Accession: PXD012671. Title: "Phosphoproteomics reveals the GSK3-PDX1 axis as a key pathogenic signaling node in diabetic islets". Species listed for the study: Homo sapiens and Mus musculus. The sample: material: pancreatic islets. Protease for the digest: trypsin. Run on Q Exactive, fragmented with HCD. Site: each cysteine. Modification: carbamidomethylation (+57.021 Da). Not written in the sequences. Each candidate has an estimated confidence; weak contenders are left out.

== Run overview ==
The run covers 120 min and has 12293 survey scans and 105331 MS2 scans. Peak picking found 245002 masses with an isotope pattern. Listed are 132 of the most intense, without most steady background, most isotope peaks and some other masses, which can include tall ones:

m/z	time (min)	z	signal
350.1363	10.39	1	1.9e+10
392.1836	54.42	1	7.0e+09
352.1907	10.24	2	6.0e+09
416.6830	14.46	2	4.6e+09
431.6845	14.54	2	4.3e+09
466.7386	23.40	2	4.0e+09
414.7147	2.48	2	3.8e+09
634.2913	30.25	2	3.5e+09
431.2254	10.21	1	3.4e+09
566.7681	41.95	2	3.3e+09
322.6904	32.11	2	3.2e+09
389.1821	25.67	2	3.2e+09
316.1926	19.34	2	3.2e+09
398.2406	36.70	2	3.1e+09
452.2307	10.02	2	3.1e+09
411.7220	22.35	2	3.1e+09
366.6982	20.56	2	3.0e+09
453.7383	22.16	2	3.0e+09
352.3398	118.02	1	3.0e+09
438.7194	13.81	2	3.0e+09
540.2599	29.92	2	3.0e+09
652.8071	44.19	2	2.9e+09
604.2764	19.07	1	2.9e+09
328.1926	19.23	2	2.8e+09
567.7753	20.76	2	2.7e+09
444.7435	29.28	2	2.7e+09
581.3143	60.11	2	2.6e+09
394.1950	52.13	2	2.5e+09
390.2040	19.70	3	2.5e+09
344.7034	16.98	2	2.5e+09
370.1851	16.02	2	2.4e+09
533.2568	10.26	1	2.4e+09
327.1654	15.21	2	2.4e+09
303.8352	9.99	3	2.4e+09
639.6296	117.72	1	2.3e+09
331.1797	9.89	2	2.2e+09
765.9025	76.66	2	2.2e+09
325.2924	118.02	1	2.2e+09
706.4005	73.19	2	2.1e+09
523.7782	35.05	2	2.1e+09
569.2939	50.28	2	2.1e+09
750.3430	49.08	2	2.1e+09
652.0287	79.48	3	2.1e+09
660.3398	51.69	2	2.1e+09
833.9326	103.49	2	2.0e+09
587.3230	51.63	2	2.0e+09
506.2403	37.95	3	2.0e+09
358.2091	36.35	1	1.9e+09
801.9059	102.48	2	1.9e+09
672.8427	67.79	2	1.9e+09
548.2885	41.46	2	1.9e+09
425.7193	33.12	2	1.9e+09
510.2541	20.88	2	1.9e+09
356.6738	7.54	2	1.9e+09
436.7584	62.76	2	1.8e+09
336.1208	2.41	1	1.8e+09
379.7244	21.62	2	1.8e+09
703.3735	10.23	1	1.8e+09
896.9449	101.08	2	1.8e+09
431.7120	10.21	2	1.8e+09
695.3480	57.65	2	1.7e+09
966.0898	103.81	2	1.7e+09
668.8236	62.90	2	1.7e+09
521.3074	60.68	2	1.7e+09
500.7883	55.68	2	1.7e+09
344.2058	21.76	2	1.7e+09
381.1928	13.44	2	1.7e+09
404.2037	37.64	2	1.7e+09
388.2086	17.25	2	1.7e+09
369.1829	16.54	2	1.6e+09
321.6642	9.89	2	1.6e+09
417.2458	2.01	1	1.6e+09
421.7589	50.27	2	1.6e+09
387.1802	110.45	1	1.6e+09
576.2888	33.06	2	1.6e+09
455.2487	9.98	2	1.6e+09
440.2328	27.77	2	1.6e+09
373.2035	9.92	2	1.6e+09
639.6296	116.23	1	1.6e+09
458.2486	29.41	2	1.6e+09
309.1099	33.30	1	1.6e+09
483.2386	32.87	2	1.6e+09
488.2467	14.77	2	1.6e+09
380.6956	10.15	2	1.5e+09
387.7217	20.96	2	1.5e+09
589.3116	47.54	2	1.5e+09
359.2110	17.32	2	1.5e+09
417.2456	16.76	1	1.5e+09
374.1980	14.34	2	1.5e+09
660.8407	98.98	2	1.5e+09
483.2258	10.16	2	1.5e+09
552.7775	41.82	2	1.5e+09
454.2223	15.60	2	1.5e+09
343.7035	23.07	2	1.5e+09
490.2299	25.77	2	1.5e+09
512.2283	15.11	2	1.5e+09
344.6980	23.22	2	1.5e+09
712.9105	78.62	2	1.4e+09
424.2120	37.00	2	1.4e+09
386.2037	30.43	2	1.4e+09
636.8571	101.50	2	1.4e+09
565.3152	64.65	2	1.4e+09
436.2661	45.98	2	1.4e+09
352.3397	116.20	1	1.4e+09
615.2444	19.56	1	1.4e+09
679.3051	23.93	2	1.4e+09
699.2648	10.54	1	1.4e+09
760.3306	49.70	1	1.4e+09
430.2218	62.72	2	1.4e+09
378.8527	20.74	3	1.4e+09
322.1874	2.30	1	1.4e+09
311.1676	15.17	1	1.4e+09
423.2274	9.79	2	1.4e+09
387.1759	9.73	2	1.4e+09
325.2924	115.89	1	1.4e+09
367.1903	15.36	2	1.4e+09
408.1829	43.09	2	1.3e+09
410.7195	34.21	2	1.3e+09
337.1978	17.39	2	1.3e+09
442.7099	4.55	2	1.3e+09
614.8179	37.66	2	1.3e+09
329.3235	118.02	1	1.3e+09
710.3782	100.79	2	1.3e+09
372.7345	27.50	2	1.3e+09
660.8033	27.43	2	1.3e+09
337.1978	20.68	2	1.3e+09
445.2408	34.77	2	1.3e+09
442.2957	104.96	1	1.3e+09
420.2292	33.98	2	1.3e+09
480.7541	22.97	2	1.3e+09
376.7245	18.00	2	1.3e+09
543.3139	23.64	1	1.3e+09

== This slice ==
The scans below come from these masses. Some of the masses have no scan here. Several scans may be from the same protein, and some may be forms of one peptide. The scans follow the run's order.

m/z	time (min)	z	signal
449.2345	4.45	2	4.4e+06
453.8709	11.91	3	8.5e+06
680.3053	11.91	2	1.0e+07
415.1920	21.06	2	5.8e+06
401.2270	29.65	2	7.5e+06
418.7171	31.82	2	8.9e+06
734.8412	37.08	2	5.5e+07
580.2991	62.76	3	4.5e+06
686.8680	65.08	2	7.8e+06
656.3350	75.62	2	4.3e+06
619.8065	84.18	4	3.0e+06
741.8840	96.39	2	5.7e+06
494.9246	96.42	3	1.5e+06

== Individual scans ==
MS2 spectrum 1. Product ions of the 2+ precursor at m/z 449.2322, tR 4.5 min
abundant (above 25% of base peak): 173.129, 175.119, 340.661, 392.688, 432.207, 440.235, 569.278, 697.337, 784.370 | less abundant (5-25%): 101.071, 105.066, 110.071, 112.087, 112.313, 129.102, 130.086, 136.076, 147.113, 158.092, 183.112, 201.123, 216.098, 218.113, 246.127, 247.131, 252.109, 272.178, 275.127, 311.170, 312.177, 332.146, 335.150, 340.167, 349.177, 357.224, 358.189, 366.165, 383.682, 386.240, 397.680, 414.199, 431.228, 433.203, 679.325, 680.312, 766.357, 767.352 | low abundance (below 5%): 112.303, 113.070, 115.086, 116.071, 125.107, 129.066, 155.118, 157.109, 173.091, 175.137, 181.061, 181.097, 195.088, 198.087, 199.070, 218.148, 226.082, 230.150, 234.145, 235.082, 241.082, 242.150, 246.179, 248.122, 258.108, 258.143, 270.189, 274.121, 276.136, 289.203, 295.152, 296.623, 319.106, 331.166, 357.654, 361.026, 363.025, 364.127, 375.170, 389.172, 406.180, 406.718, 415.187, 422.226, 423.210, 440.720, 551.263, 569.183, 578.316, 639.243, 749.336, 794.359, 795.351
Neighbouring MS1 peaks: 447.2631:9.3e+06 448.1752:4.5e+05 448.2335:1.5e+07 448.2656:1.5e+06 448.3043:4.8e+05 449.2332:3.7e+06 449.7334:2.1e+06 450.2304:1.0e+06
Labelled peaks:
- imm(Q), 101.071
- imm(H), 110.071
- imm(R-NH3), 112.087
- y1-H2O, 157.109
- y1-NH3, 158.092
- a2, 173.129
- y1, 175.119
- b2-H2O, 183.112
- SQ-H2O internal, 198.087
- b2, 201.123
- SQ internal, 216.098
- QE internal, 258.108
- y4-H2O^2, 276.136
- y2-NH3, 295.152
- b3-H2O, 311.170
- y2, 312.177
- y5-H2O^2, 340.167
- y5-NH3^2, 340.661
- y6-H2O^2, 383.682
- y6^2, 392.688
- y3-H2O, 422.226
- y3-NH3, 423.210
- y3, 440.235
- precursor-NH3^2, 440.720
- y4-H2O, 551.263
- y4, 569.278
- y5-H2O, 679.325
- y5-NH3, 680.312
- y5, 697.337
- y6-H2O, 766.357
- y6, 784.370
Interpretation: LSQEQHR (firm)
Source protein: Trafficking protein particle complex subunit 8 (TRAPPC8, Q9Y2L5)

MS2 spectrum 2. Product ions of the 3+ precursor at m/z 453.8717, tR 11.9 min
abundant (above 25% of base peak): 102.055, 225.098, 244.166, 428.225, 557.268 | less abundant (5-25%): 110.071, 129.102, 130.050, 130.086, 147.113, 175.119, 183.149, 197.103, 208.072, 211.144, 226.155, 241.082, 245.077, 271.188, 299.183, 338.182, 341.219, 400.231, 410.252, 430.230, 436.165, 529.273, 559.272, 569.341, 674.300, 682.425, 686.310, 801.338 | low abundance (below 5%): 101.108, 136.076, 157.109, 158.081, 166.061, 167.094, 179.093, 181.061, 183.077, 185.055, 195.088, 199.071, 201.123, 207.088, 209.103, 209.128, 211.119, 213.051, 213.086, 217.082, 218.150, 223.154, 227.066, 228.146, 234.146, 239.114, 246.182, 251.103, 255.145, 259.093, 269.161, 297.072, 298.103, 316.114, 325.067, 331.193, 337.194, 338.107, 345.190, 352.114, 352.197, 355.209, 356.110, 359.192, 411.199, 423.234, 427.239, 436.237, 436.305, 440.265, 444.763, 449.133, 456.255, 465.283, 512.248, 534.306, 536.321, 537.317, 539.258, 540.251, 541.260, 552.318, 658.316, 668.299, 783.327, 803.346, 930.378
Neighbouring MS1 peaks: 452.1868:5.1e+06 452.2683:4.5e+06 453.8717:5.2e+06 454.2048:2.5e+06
Labelled peaks:
- imm(K), 101.108
- imm(E), 102.055
- y1-H2O, 129.102
- y1-NH3, 130.086
- y1, 147.113
- b2-NH3, 211.119
- DP internal, 213.086
- ED-CO internal, 217.082
- y2-H2O, 226.155
- ED-H2O internal, 227.066
- b2, 228.146
- EE-H2O internal, 241.082
- y2, 244.166
- ED internal, 245.077
- EE internal, 259.093
- a3, 271.188
- DEA-H2O internal, 298.103
- b3, 299.183
- DEA internal, 316.114
- y3, 359.192
- a4, 400.231
- b4-NH3, 411.199
- b4, 428.225
- y4, 430.230
- a5, 529.273
- b5-H2O, 539.258
- y5-H2O, 541.260
- b5, 557.268
- y5, 559.272
- a6, 658.316
- b6-H2O, 668.299
- y6, 674.300
- b6, 686.310
- b7-H2O, 783.327
- b7, 801.338
- y7, 803.346
- b8, 930.378
Interpretation: RAAEEEDEADPK (firm)
Source protein: Parathymosin (PTMS, P20962)

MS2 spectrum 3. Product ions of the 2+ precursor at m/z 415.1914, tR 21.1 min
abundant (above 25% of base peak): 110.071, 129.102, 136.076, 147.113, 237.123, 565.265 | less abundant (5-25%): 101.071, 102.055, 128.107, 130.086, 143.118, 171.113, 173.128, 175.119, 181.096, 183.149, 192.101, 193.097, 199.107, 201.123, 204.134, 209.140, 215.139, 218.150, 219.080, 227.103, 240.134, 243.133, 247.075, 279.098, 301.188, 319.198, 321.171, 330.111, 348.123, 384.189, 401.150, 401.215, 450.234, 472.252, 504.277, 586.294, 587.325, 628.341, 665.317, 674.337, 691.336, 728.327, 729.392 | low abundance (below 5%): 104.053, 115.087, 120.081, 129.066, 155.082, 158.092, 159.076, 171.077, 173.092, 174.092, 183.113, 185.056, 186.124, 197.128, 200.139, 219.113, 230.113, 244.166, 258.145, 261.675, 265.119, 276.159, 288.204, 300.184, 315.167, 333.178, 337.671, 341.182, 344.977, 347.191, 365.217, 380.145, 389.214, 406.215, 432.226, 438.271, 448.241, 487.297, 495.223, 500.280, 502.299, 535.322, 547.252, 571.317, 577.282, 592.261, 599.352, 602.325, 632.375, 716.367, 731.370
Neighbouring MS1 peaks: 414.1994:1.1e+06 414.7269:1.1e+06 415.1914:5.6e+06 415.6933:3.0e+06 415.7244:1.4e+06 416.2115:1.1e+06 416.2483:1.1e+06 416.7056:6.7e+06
Labelled peaks:
- imm(M), 104.053
- y1-H2O, 129.102
- y1-NH3, 130.086
- imm(Y), 136.076
- y1, 147.113
- y2-H2O, 200.139
- y2-NH3, 201.123
- y2, 218.150
- a2, 237.123
- b2, 265.119
- y3-H2O, 301.188
- y3, 319.198
- DMT-H2O internal, 330.111
- DMT internal, 348.123
- b3, 380.145
- y4-H2O, 432.226
- y4, 450.234
- y5-H2O, 547.252
- y5, 565.265
- y6, 728.327
Interpretation: TYDMTAK (firm)
Source protein: Intermembrane lipid transfer protein VPS13C (VPS13C, Q709C8)

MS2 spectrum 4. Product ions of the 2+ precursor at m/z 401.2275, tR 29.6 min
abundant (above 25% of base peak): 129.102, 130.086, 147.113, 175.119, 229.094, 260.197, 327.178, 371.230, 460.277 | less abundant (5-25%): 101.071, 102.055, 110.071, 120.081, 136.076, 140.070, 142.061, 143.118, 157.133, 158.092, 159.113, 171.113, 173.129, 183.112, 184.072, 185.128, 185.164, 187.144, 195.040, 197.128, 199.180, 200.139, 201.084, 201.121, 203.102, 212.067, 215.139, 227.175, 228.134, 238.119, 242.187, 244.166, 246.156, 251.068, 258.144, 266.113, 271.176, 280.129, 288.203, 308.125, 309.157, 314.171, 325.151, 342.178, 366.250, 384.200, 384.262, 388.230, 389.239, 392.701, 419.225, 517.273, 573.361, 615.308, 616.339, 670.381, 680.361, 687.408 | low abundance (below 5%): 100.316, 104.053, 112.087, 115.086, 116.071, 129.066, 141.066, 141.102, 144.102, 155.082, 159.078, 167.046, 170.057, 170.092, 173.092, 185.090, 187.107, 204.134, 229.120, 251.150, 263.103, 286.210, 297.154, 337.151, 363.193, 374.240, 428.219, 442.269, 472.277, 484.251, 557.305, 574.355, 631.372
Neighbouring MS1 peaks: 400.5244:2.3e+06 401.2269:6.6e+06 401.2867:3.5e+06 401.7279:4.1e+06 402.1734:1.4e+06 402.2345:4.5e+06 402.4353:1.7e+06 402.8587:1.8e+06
Labelled peaks:
- imm(E), 102.055
- y1-H2O, 129.102
- y1-NH3, 130.086
- y1, 147.113
- b2-NH3, 212.067
- b2, 229.094
- y2-H2O, 242.187
- y2, 260.197
- IAE internal, 314.171
- b3-NH3, 325.151
- b3, 342.178
- y3-H2O, 371.230
- y3, 389.239
- y4-H2O, 442.269
- y4, 460.277
- y5, 573.361
- y6-NH3, 670.381
- y6, 687.408
Interpretation: NNIAEIK (firm)
Source protein: Intermembrane lipid transfer protein VPS13C (VPS13C, Q709C8)

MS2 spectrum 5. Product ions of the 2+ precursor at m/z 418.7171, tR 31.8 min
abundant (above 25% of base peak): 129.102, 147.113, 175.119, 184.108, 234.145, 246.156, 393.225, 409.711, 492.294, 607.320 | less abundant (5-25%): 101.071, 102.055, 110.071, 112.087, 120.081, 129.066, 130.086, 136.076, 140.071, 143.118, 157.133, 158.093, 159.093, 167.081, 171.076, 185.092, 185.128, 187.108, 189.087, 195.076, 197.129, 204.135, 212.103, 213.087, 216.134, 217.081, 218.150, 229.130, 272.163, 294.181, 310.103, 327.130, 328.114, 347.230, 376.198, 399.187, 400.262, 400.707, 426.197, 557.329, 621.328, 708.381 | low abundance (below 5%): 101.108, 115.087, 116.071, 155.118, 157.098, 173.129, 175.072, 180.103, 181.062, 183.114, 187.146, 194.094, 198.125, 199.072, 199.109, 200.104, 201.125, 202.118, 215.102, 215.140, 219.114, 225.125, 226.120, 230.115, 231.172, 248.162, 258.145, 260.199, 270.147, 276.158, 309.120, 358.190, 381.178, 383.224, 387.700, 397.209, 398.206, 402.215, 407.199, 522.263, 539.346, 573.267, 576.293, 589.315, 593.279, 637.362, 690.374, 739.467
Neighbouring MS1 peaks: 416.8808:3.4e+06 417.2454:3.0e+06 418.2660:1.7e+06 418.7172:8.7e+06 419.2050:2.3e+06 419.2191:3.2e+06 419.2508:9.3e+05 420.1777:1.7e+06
Labelled peaks:
- a1, 101.071
- imm(R-NH3), 112.087
- imm(F), 120.081
- y1-NH3, 158.093
- y1, 175.119
- DV-CO internal, 187.108
- TD-CO internal, 189.087
- TD-H2O internal, 199.072
- a2, 202.118
- b2-H2O, 212.103
- b2-NH3, 213.087
- DV internal, 215.102
- TD internal, 217.081
- FA internal, 219.114
- y2-NH3, 229.130
- b2, 230.115
- y2, 246.156
- b3-H2O, 327.130
- b3-NH3, 328.114
- y3-NH3, 376.198
- y3, 393.225
- precursor-H2O^2, 409.711
- b4-H2O, 426.197
- y4, 492.294
- b5-H2O, 573.267
- y5-H2O, 589.315
- y5, 607.320
Interpretation: QTDVFAR (firm)
Source protein: Intermembrane lipid transfer protein VPS13C (VPS13C, Q709C8)

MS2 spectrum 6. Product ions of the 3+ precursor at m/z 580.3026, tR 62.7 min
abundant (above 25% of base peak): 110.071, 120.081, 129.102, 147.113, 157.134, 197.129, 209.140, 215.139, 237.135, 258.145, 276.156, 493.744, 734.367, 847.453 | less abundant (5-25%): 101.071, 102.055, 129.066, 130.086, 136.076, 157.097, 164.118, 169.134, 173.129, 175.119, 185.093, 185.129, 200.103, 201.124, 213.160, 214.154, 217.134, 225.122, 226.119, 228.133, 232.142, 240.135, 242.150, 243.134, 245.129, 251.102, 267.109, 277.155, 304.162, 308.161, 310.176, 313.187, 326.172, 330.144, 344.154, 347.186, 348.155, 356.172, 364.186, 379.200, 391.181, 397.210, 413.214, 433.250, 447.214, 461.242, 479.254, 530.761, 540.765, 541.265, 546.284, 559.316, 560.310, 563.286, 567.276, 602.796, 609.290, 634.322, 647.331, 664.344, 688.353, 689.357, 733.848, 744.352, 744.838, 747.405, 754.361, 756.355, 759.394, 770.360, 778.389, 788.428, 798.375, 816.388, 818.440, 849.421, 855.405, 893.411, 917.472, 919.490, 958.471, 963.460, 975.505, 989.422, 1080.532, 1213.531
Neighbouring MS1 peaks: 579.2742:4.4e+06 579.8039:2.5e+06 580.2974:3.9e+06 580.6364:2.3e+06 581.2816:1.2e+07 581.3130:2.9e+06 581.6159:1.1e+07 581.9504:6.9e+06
Labelled peaks:
- imm(Q), 101.071
- imm(E), 102.055
- imm(H), 110.071
- imm(F), 120.081
- y1-H2O, 129.102
- y1-NH3, 130.086
- imm(Y), 136.076
- y1, 147.113
- a2, 157.097
- b2, 185.093
- y2-H2O, 258.145
- y2, 276.156
- b3-H2O, 330.144
- b3, 348.155
- SYL internal, 364.186
- y3, 413.214
- b4, 461.242
- y9^2, 540.765
- y9^2 iso1, 541.265
- b5, 560.310
- y6, 754.361
- y7, 855.405
- y9, 1080.532
Interpretation: PSYLVVPQTGFHHEK (firm)
Source protein: Intermembrane lipid transfer protein VPS13C (VPS13C, Q709C8)

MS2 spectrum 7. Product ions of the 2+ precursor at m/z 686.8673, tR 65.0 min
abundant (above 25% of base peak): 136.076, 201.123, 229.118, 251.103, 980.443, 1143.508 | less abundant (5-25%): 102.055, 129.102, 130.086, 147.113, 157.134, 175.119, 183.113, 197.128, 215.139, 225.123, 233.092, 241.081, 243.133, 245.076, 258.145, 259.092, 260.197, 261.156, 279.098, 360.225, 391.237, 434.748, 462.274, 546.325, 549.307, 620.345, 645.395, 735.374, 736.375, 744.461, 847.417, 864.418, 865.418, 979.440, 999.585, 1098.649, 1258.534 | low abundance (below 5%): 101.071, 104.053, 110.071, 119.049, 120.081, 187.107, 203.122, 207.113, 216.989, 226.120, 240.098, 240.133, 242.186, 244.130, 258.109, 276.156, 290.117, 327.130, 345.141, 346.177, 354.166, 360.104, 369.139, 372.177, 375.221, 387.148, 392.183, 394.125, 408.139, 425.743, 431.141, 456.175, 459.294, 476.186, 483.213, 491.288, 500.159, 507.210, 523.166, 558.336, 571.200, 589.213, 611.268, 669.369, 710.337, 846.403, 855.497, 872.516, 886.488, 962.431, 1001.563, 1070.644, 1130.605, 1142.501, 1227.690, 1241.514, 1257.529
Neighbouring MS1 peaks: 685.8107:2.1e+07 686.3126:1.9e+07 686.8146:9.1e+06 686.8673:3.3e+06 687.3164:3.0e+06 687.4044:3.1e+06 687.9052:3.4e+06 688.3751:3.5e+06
Labelled peaks:
- imm(Q), 101.071
- a1, 102.055
- y1-H2O, 129.102
- y1-NH3, 130.086
- y1, 147.113
- a2, 215.139
- b2-H2O, 225.123
- b2, 243.133
- y2-NH3, 244.130
- y2, 261.156
- b3-H2O, 354.166
- y3, 360.225
- b3, 372.177
- y4, 459.294
- b4-H2O, 483.213
- y5, 546.325
- b5-H2O, 611.268
- y6, 645.395
- b6-H2O, 710.337
- y7, 744.461
- y8-NH3, 855.497
- y8, 872.516
- y9, 1001.563
- y10, 1130.605
Interpretation: ELEEQVVSVVNK (firm)
Source protein: Trafficking protein particle complex subunit 8 (TRAPPC8, Q9Y2L5)

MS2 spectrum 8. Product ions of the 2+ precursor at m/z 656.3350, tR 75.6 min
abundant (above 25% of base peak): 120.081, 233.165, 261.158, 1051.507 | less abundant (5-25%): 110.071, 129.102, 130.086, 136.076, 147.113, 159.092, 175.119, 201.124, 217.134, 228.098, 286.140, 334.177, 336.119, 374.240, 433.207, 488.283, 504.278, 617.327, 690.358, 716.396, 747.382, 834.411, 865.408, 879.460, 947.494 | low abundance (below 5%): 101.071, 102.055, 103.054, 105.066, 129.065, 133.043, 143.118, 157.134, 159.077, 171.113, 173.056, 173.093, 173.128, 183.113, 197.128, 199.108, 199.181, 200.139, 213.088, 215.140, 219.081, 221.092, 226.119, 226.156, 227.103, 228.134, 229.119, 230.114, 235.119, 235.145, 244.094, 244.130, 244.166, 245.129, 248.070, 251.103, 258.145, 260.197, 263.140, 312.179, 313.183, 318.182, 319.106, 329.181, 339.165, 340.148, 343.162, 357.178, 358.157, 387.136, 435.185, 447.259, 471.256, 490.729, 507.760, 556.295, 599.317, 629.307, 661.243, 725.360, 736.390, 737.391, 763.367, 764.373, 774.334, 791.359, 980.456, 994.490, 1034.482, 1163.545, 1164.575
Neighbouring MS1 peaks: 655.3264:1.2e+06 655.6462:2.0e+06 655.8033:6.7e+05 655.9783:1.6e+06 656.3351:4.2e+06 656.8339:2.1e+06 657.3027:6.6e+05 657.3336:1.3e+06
Labelled peaks:
- imm(E), 102.055
- imm(F), 120.081
- y1-H2O, 129.102
- y1-NH3, 130.086
- imm(Y), 136.076
- LG-CO internal, 143.118
- y1, 147.113
- LG internal, 171.113
- GD internal, 173.056
- NL-CO internal, 200.139
- VE-CO internal, 201.124
- NL internal, 228.134
- VE internal, 229.119
- a2, 233.165
- YV-CO internal, 235.145
- EN internal, 244.094
- y2-NH3, 244.130
- b2, 261.158
- YV internal, 263.140
- LGD internal, 286.140
- b3, 318.182
- GDY internal, 336.119
- ENL-H2O internal, 339.165
- VEN internal, 343.162
- ENL internal, 357.178
- y3, 374.240
- b4, 433.207
- GDYV internal, 435.185
- y4-NH3, 471.256
- y4, 488.283
- y5-H2O, 599.317
- y5, 617.327
- y6, 716.396
- y7, 879.460
- y8, 994.490
- b9-NH3, 1034.482
- b9, 1051.507
- y10, 1164.575
Interpretation: FLGDYVENLNK (firm)
Source protein: Intermembrane lipid transfer protein VPS13C (VPS13C, Q709C8)

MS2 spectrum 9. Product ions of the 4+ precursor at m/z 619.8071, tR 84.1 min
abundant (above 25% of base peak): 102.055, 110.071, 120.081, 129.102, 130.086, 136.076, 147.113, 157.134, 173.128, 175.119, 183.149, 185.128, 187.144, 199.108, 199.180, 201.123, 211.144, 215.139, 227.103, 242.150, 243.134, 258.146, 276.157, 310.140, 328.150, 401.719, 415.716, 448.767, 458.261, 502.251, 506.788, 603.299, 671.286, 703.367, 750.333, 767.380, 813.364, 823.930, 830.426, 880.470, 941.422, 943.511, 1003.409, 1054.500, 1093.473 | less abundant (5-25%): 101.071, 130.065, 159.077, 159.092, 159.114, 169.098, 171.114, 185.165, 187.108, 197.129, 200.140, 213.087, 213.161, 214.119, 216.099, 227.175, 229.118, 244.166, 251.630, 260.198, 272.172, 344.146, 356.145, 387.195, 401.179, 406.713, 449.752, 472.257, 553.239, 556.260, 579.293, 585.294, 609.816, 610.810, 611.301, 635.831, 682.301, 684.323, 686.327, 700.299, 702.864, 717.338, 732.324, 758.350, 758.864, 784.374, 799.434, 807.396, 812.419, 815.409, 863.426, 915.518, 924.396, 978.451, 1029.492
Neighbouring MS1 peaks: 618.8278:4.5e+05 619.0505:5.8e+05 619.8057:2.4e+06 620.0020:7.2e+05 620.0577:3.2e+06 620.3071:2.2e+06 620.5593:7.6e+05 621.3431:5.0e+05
Labelled peaks:
- imm(E), 102.055
- b2^2, 129.102
- y1-NH3, 130.086
- y1, 147.113
- y4^2, 251.630
- y2-H2O, 258.146
- y2, 276.157
- PET-H2O internal, 310.140
- PET internal, 328.150
- IDD internal, 344.146
- PEE internal, 356.145
- b7-H2O^2, 406.713
- b7^2, 415.716
- b8^2, 472.257
- y4, 502.251
- PETID internal, 556.260
- y5-H2O, 585.294
- y5, 603.299
- b11^2, 635.831
- PETIDD internal, 671.286
- b6, 717.338
- y6-H2O, 732.324
- y6, 750.333
- y13-H2O^2, 758.350
- b14^2, 807.396
- b7-H2O, 812.419
- b7, 830.426
- y7, 863.426
- a8, 915.518
- b8, 943.511
- y8, 978.451
- y9, 1093.473
Interpretation: KKDEESLIPETIDDLM[Oxidation]TPEEK (firm)
Source protein: Intermembrane lipid transfer protein VPS13C (VPS13C, Q709C8)

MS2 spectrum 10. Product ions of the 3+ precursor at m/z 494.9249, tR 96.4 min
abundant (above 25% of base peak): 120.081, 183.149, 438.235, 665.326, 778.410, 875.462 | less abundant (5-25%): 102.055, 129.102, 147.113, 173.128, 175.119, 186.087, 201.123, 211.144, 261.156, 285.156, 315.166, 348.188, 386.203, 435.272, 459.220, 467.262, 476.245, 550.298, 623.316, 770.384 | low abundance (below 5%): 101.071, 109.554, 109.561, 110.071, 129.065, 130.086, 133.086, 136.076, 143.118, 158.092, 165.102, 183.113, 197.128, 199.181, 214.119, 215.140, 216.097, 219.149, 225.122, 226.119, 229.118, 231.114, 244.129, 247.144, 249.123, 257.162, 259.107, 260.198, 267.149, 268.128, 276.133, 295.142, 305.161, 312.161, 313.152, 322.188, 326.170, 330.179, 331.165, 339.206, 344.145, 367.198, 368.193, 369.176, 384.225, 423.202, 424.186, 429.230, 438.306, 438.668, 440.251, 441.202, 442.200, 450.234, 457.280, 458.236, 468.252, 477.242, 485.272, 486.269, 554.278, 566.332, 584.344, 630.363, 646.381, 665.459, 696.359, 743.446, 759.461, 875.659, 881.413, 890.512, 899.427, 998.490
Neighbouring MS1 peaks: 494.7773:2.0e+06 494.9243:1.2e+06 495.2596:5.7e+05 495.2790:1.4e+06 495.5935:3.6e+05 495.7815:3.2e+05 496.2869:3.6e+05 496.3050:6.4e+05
Labelled peaks:
- imm(Q), 101.071
- imm(E), 102.055
- imm(F), 120.081
- y1-H2O, 129.102
- y1-NH3, 130.086
- y1, 147.113
- a2, 173.128
- b2-H2O, 183.113
- b2, 201.123
- y2-NH3, 244.129
- y2, 261.156
- VNA internal, 285.156
- y5^2, 312.161
- b3, 315.166
- y3-H2O, 330.179
- y3-NH3, 331.165
- y3, 348.188
- b4-H2O, 368.193
- b4-NH3, 369.176
- VNAV internal, 384.225
- b4, 386.203
- FFQ internal, 423.202
- EFF internal, 424.186
- a5, 457.280
- y4-H2O, 458.236
- y4-NH3, 459.220
- b5-H2O, 467.262
- y4, 476.245
- b5, 485.272
- b6-H2O, 566.332
- b6, 584.344
- y5, 623.316
- b7-NH3, 696.359
- y6, 770.384
- y7-H2O, 881.413
- y7, 899.427
- y8, 998.490
Interpretation: TVNAVVEFFQSNK (firm)
Source protein: Intermembrane lipid transfer protein VPS13C (VPS13C, Q709C8)

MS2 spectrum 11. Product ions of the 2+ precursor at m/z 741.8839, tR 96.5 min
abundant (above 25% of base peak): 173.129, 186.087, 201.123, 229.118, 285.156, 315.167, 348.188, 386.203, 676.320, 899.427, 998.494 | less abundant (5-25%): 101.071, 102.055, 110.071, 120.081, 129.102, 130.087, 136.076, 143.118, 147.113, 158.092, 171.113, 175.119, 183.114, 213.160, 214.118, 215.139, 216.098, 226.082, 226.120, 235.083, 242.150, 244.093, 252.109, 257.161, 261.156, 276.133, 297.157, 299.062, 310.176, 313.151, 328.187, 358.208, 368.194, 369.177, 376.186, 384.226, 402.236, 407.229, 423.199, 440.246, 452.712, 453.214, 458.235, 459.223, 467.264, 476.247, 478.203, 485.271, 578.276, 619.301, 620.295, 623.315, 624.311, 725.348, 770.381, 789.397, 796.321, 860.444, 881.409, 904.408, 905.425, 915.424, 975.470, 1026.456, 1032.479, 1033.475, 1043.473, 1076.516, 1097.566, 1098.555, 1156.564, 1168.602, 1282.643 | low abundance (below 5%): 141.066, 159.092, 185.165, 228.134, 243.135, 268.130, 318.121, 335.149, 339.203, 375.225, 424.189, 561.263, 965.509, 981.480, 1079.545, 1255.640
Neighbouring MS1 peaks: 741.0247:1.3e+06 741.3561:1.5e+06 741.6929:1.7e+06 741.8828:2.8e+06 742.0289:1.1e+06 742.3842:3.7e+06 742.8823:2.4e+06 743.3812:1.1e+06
The same neutral mass as scan 10, in a different charge state and at about the same time. Shared peaks include scan 10's y1, y2, y3, y4, y5, y6, y7 and y8.
Labelled peaks:
- imm(Q), 101.071
- imm(E), 102.055
- imm(F), 120.081
- y1-H2O, 129.102
- y1-NH3, 130.087
- AV-CO internal, 143.118
- y1, 147.113
- NA-CO internal, 158.092
- AV internal, 171.113
- a2, 173.129
- b2-H2O, 183.114
- NA internal, 186.087
- b2, 201.123
- VN internal, 214.118
- QS internal, 216.098
- VE internal, 229.118
- y2, 261.156
- FQ internal, 276.133
- VNA internal, 285.156
- b3-H2O, 297.157
- VVE-H2O internal, 310.176
- b3, 315.167
- VVE internal, 328.187
- y3, 348.188
- a4, 358.208
- b4-H2O, 368.194
- b4-NH3, 369.177
- VEF internal, 376.186
- VNAV internal, 384.226
- b4, 386.203
- EFF internal, 424.189
- y4-H2O, 458.235
- y4-NH3, 459.223
- b5-H2O, 467.264
- y4, 476.247
- b5, 485.271
- y5, 623.315
- y6, 770.381
- b8, 860.444
- y7-H2O, 881.409
- y7, 899.427
- y8, 998.494
- y9-H2O, 1079.545
- y9, 1097.566
- y10, 1168.602
- y11, 1282.643
Interpretation: TVNAVVEFFQSNK (firm)
Source protein: Intermembrane lipid transfer protein VPS13C (VPS13C, Q709C8)
Probably co-isolated: NHPEPTLDQLTDALGGNLCR/3 at m/z 741.02, with y1 175.119, b2 252.109, y2 335.149, b4 478.203, y5 619.301, y6 676.320, y9 975.470, b9 1032.479, y10 1076.516

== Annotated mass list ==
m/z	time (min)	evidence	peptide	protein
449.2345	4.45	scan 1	LSQEQHR	TRAPPC8
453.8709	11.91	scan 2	RAAEEEDEADPK	PTMS
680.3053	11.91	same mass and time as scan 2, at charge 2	RAAEEEDEADPK	PTMS
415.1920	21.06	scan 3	TYDMTAK	VPS13C
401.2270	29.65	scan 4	NNIAEIK	VPS13C
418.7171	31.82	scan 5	QTDVFAR	VPS13C
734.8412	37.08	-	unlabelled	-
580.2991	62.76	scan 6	PSYLVVPQTGFHHEK	VPS13C
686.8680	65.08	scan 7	ELEEQVVSVVNK	TRAPPC8
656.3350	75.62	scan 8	FLGDYVENLNK	VPS13C
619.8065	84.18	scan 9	KKDEESLIPETIDDLM[Oxidation]TPEEK	VPS13C
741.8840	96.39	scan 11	TVNAVVEFFQSNK	VPS13C
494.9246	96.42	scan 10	TVNAVVEFFQSNK	VPS13C

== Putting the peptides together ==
- Scans 1 and 7: 2 peptides of Trafficking protein particle complex subunit 8 (TRAPPC8, Q9Y2L5). These scans cover residues 166-172 and 712-723 of its 1435 residues.
- Scans 3, 4, 5, 6, 8, 9, 10 and 11: 7 peptides of Intermembrane lipid transfer protein VPS13C (VPS13C, Q709C8). These scans cover residues 14-24, 485-505, 640-652, 696-710, 1102-1108, 1465-1471 and 1637-1643 of its 3753 residues.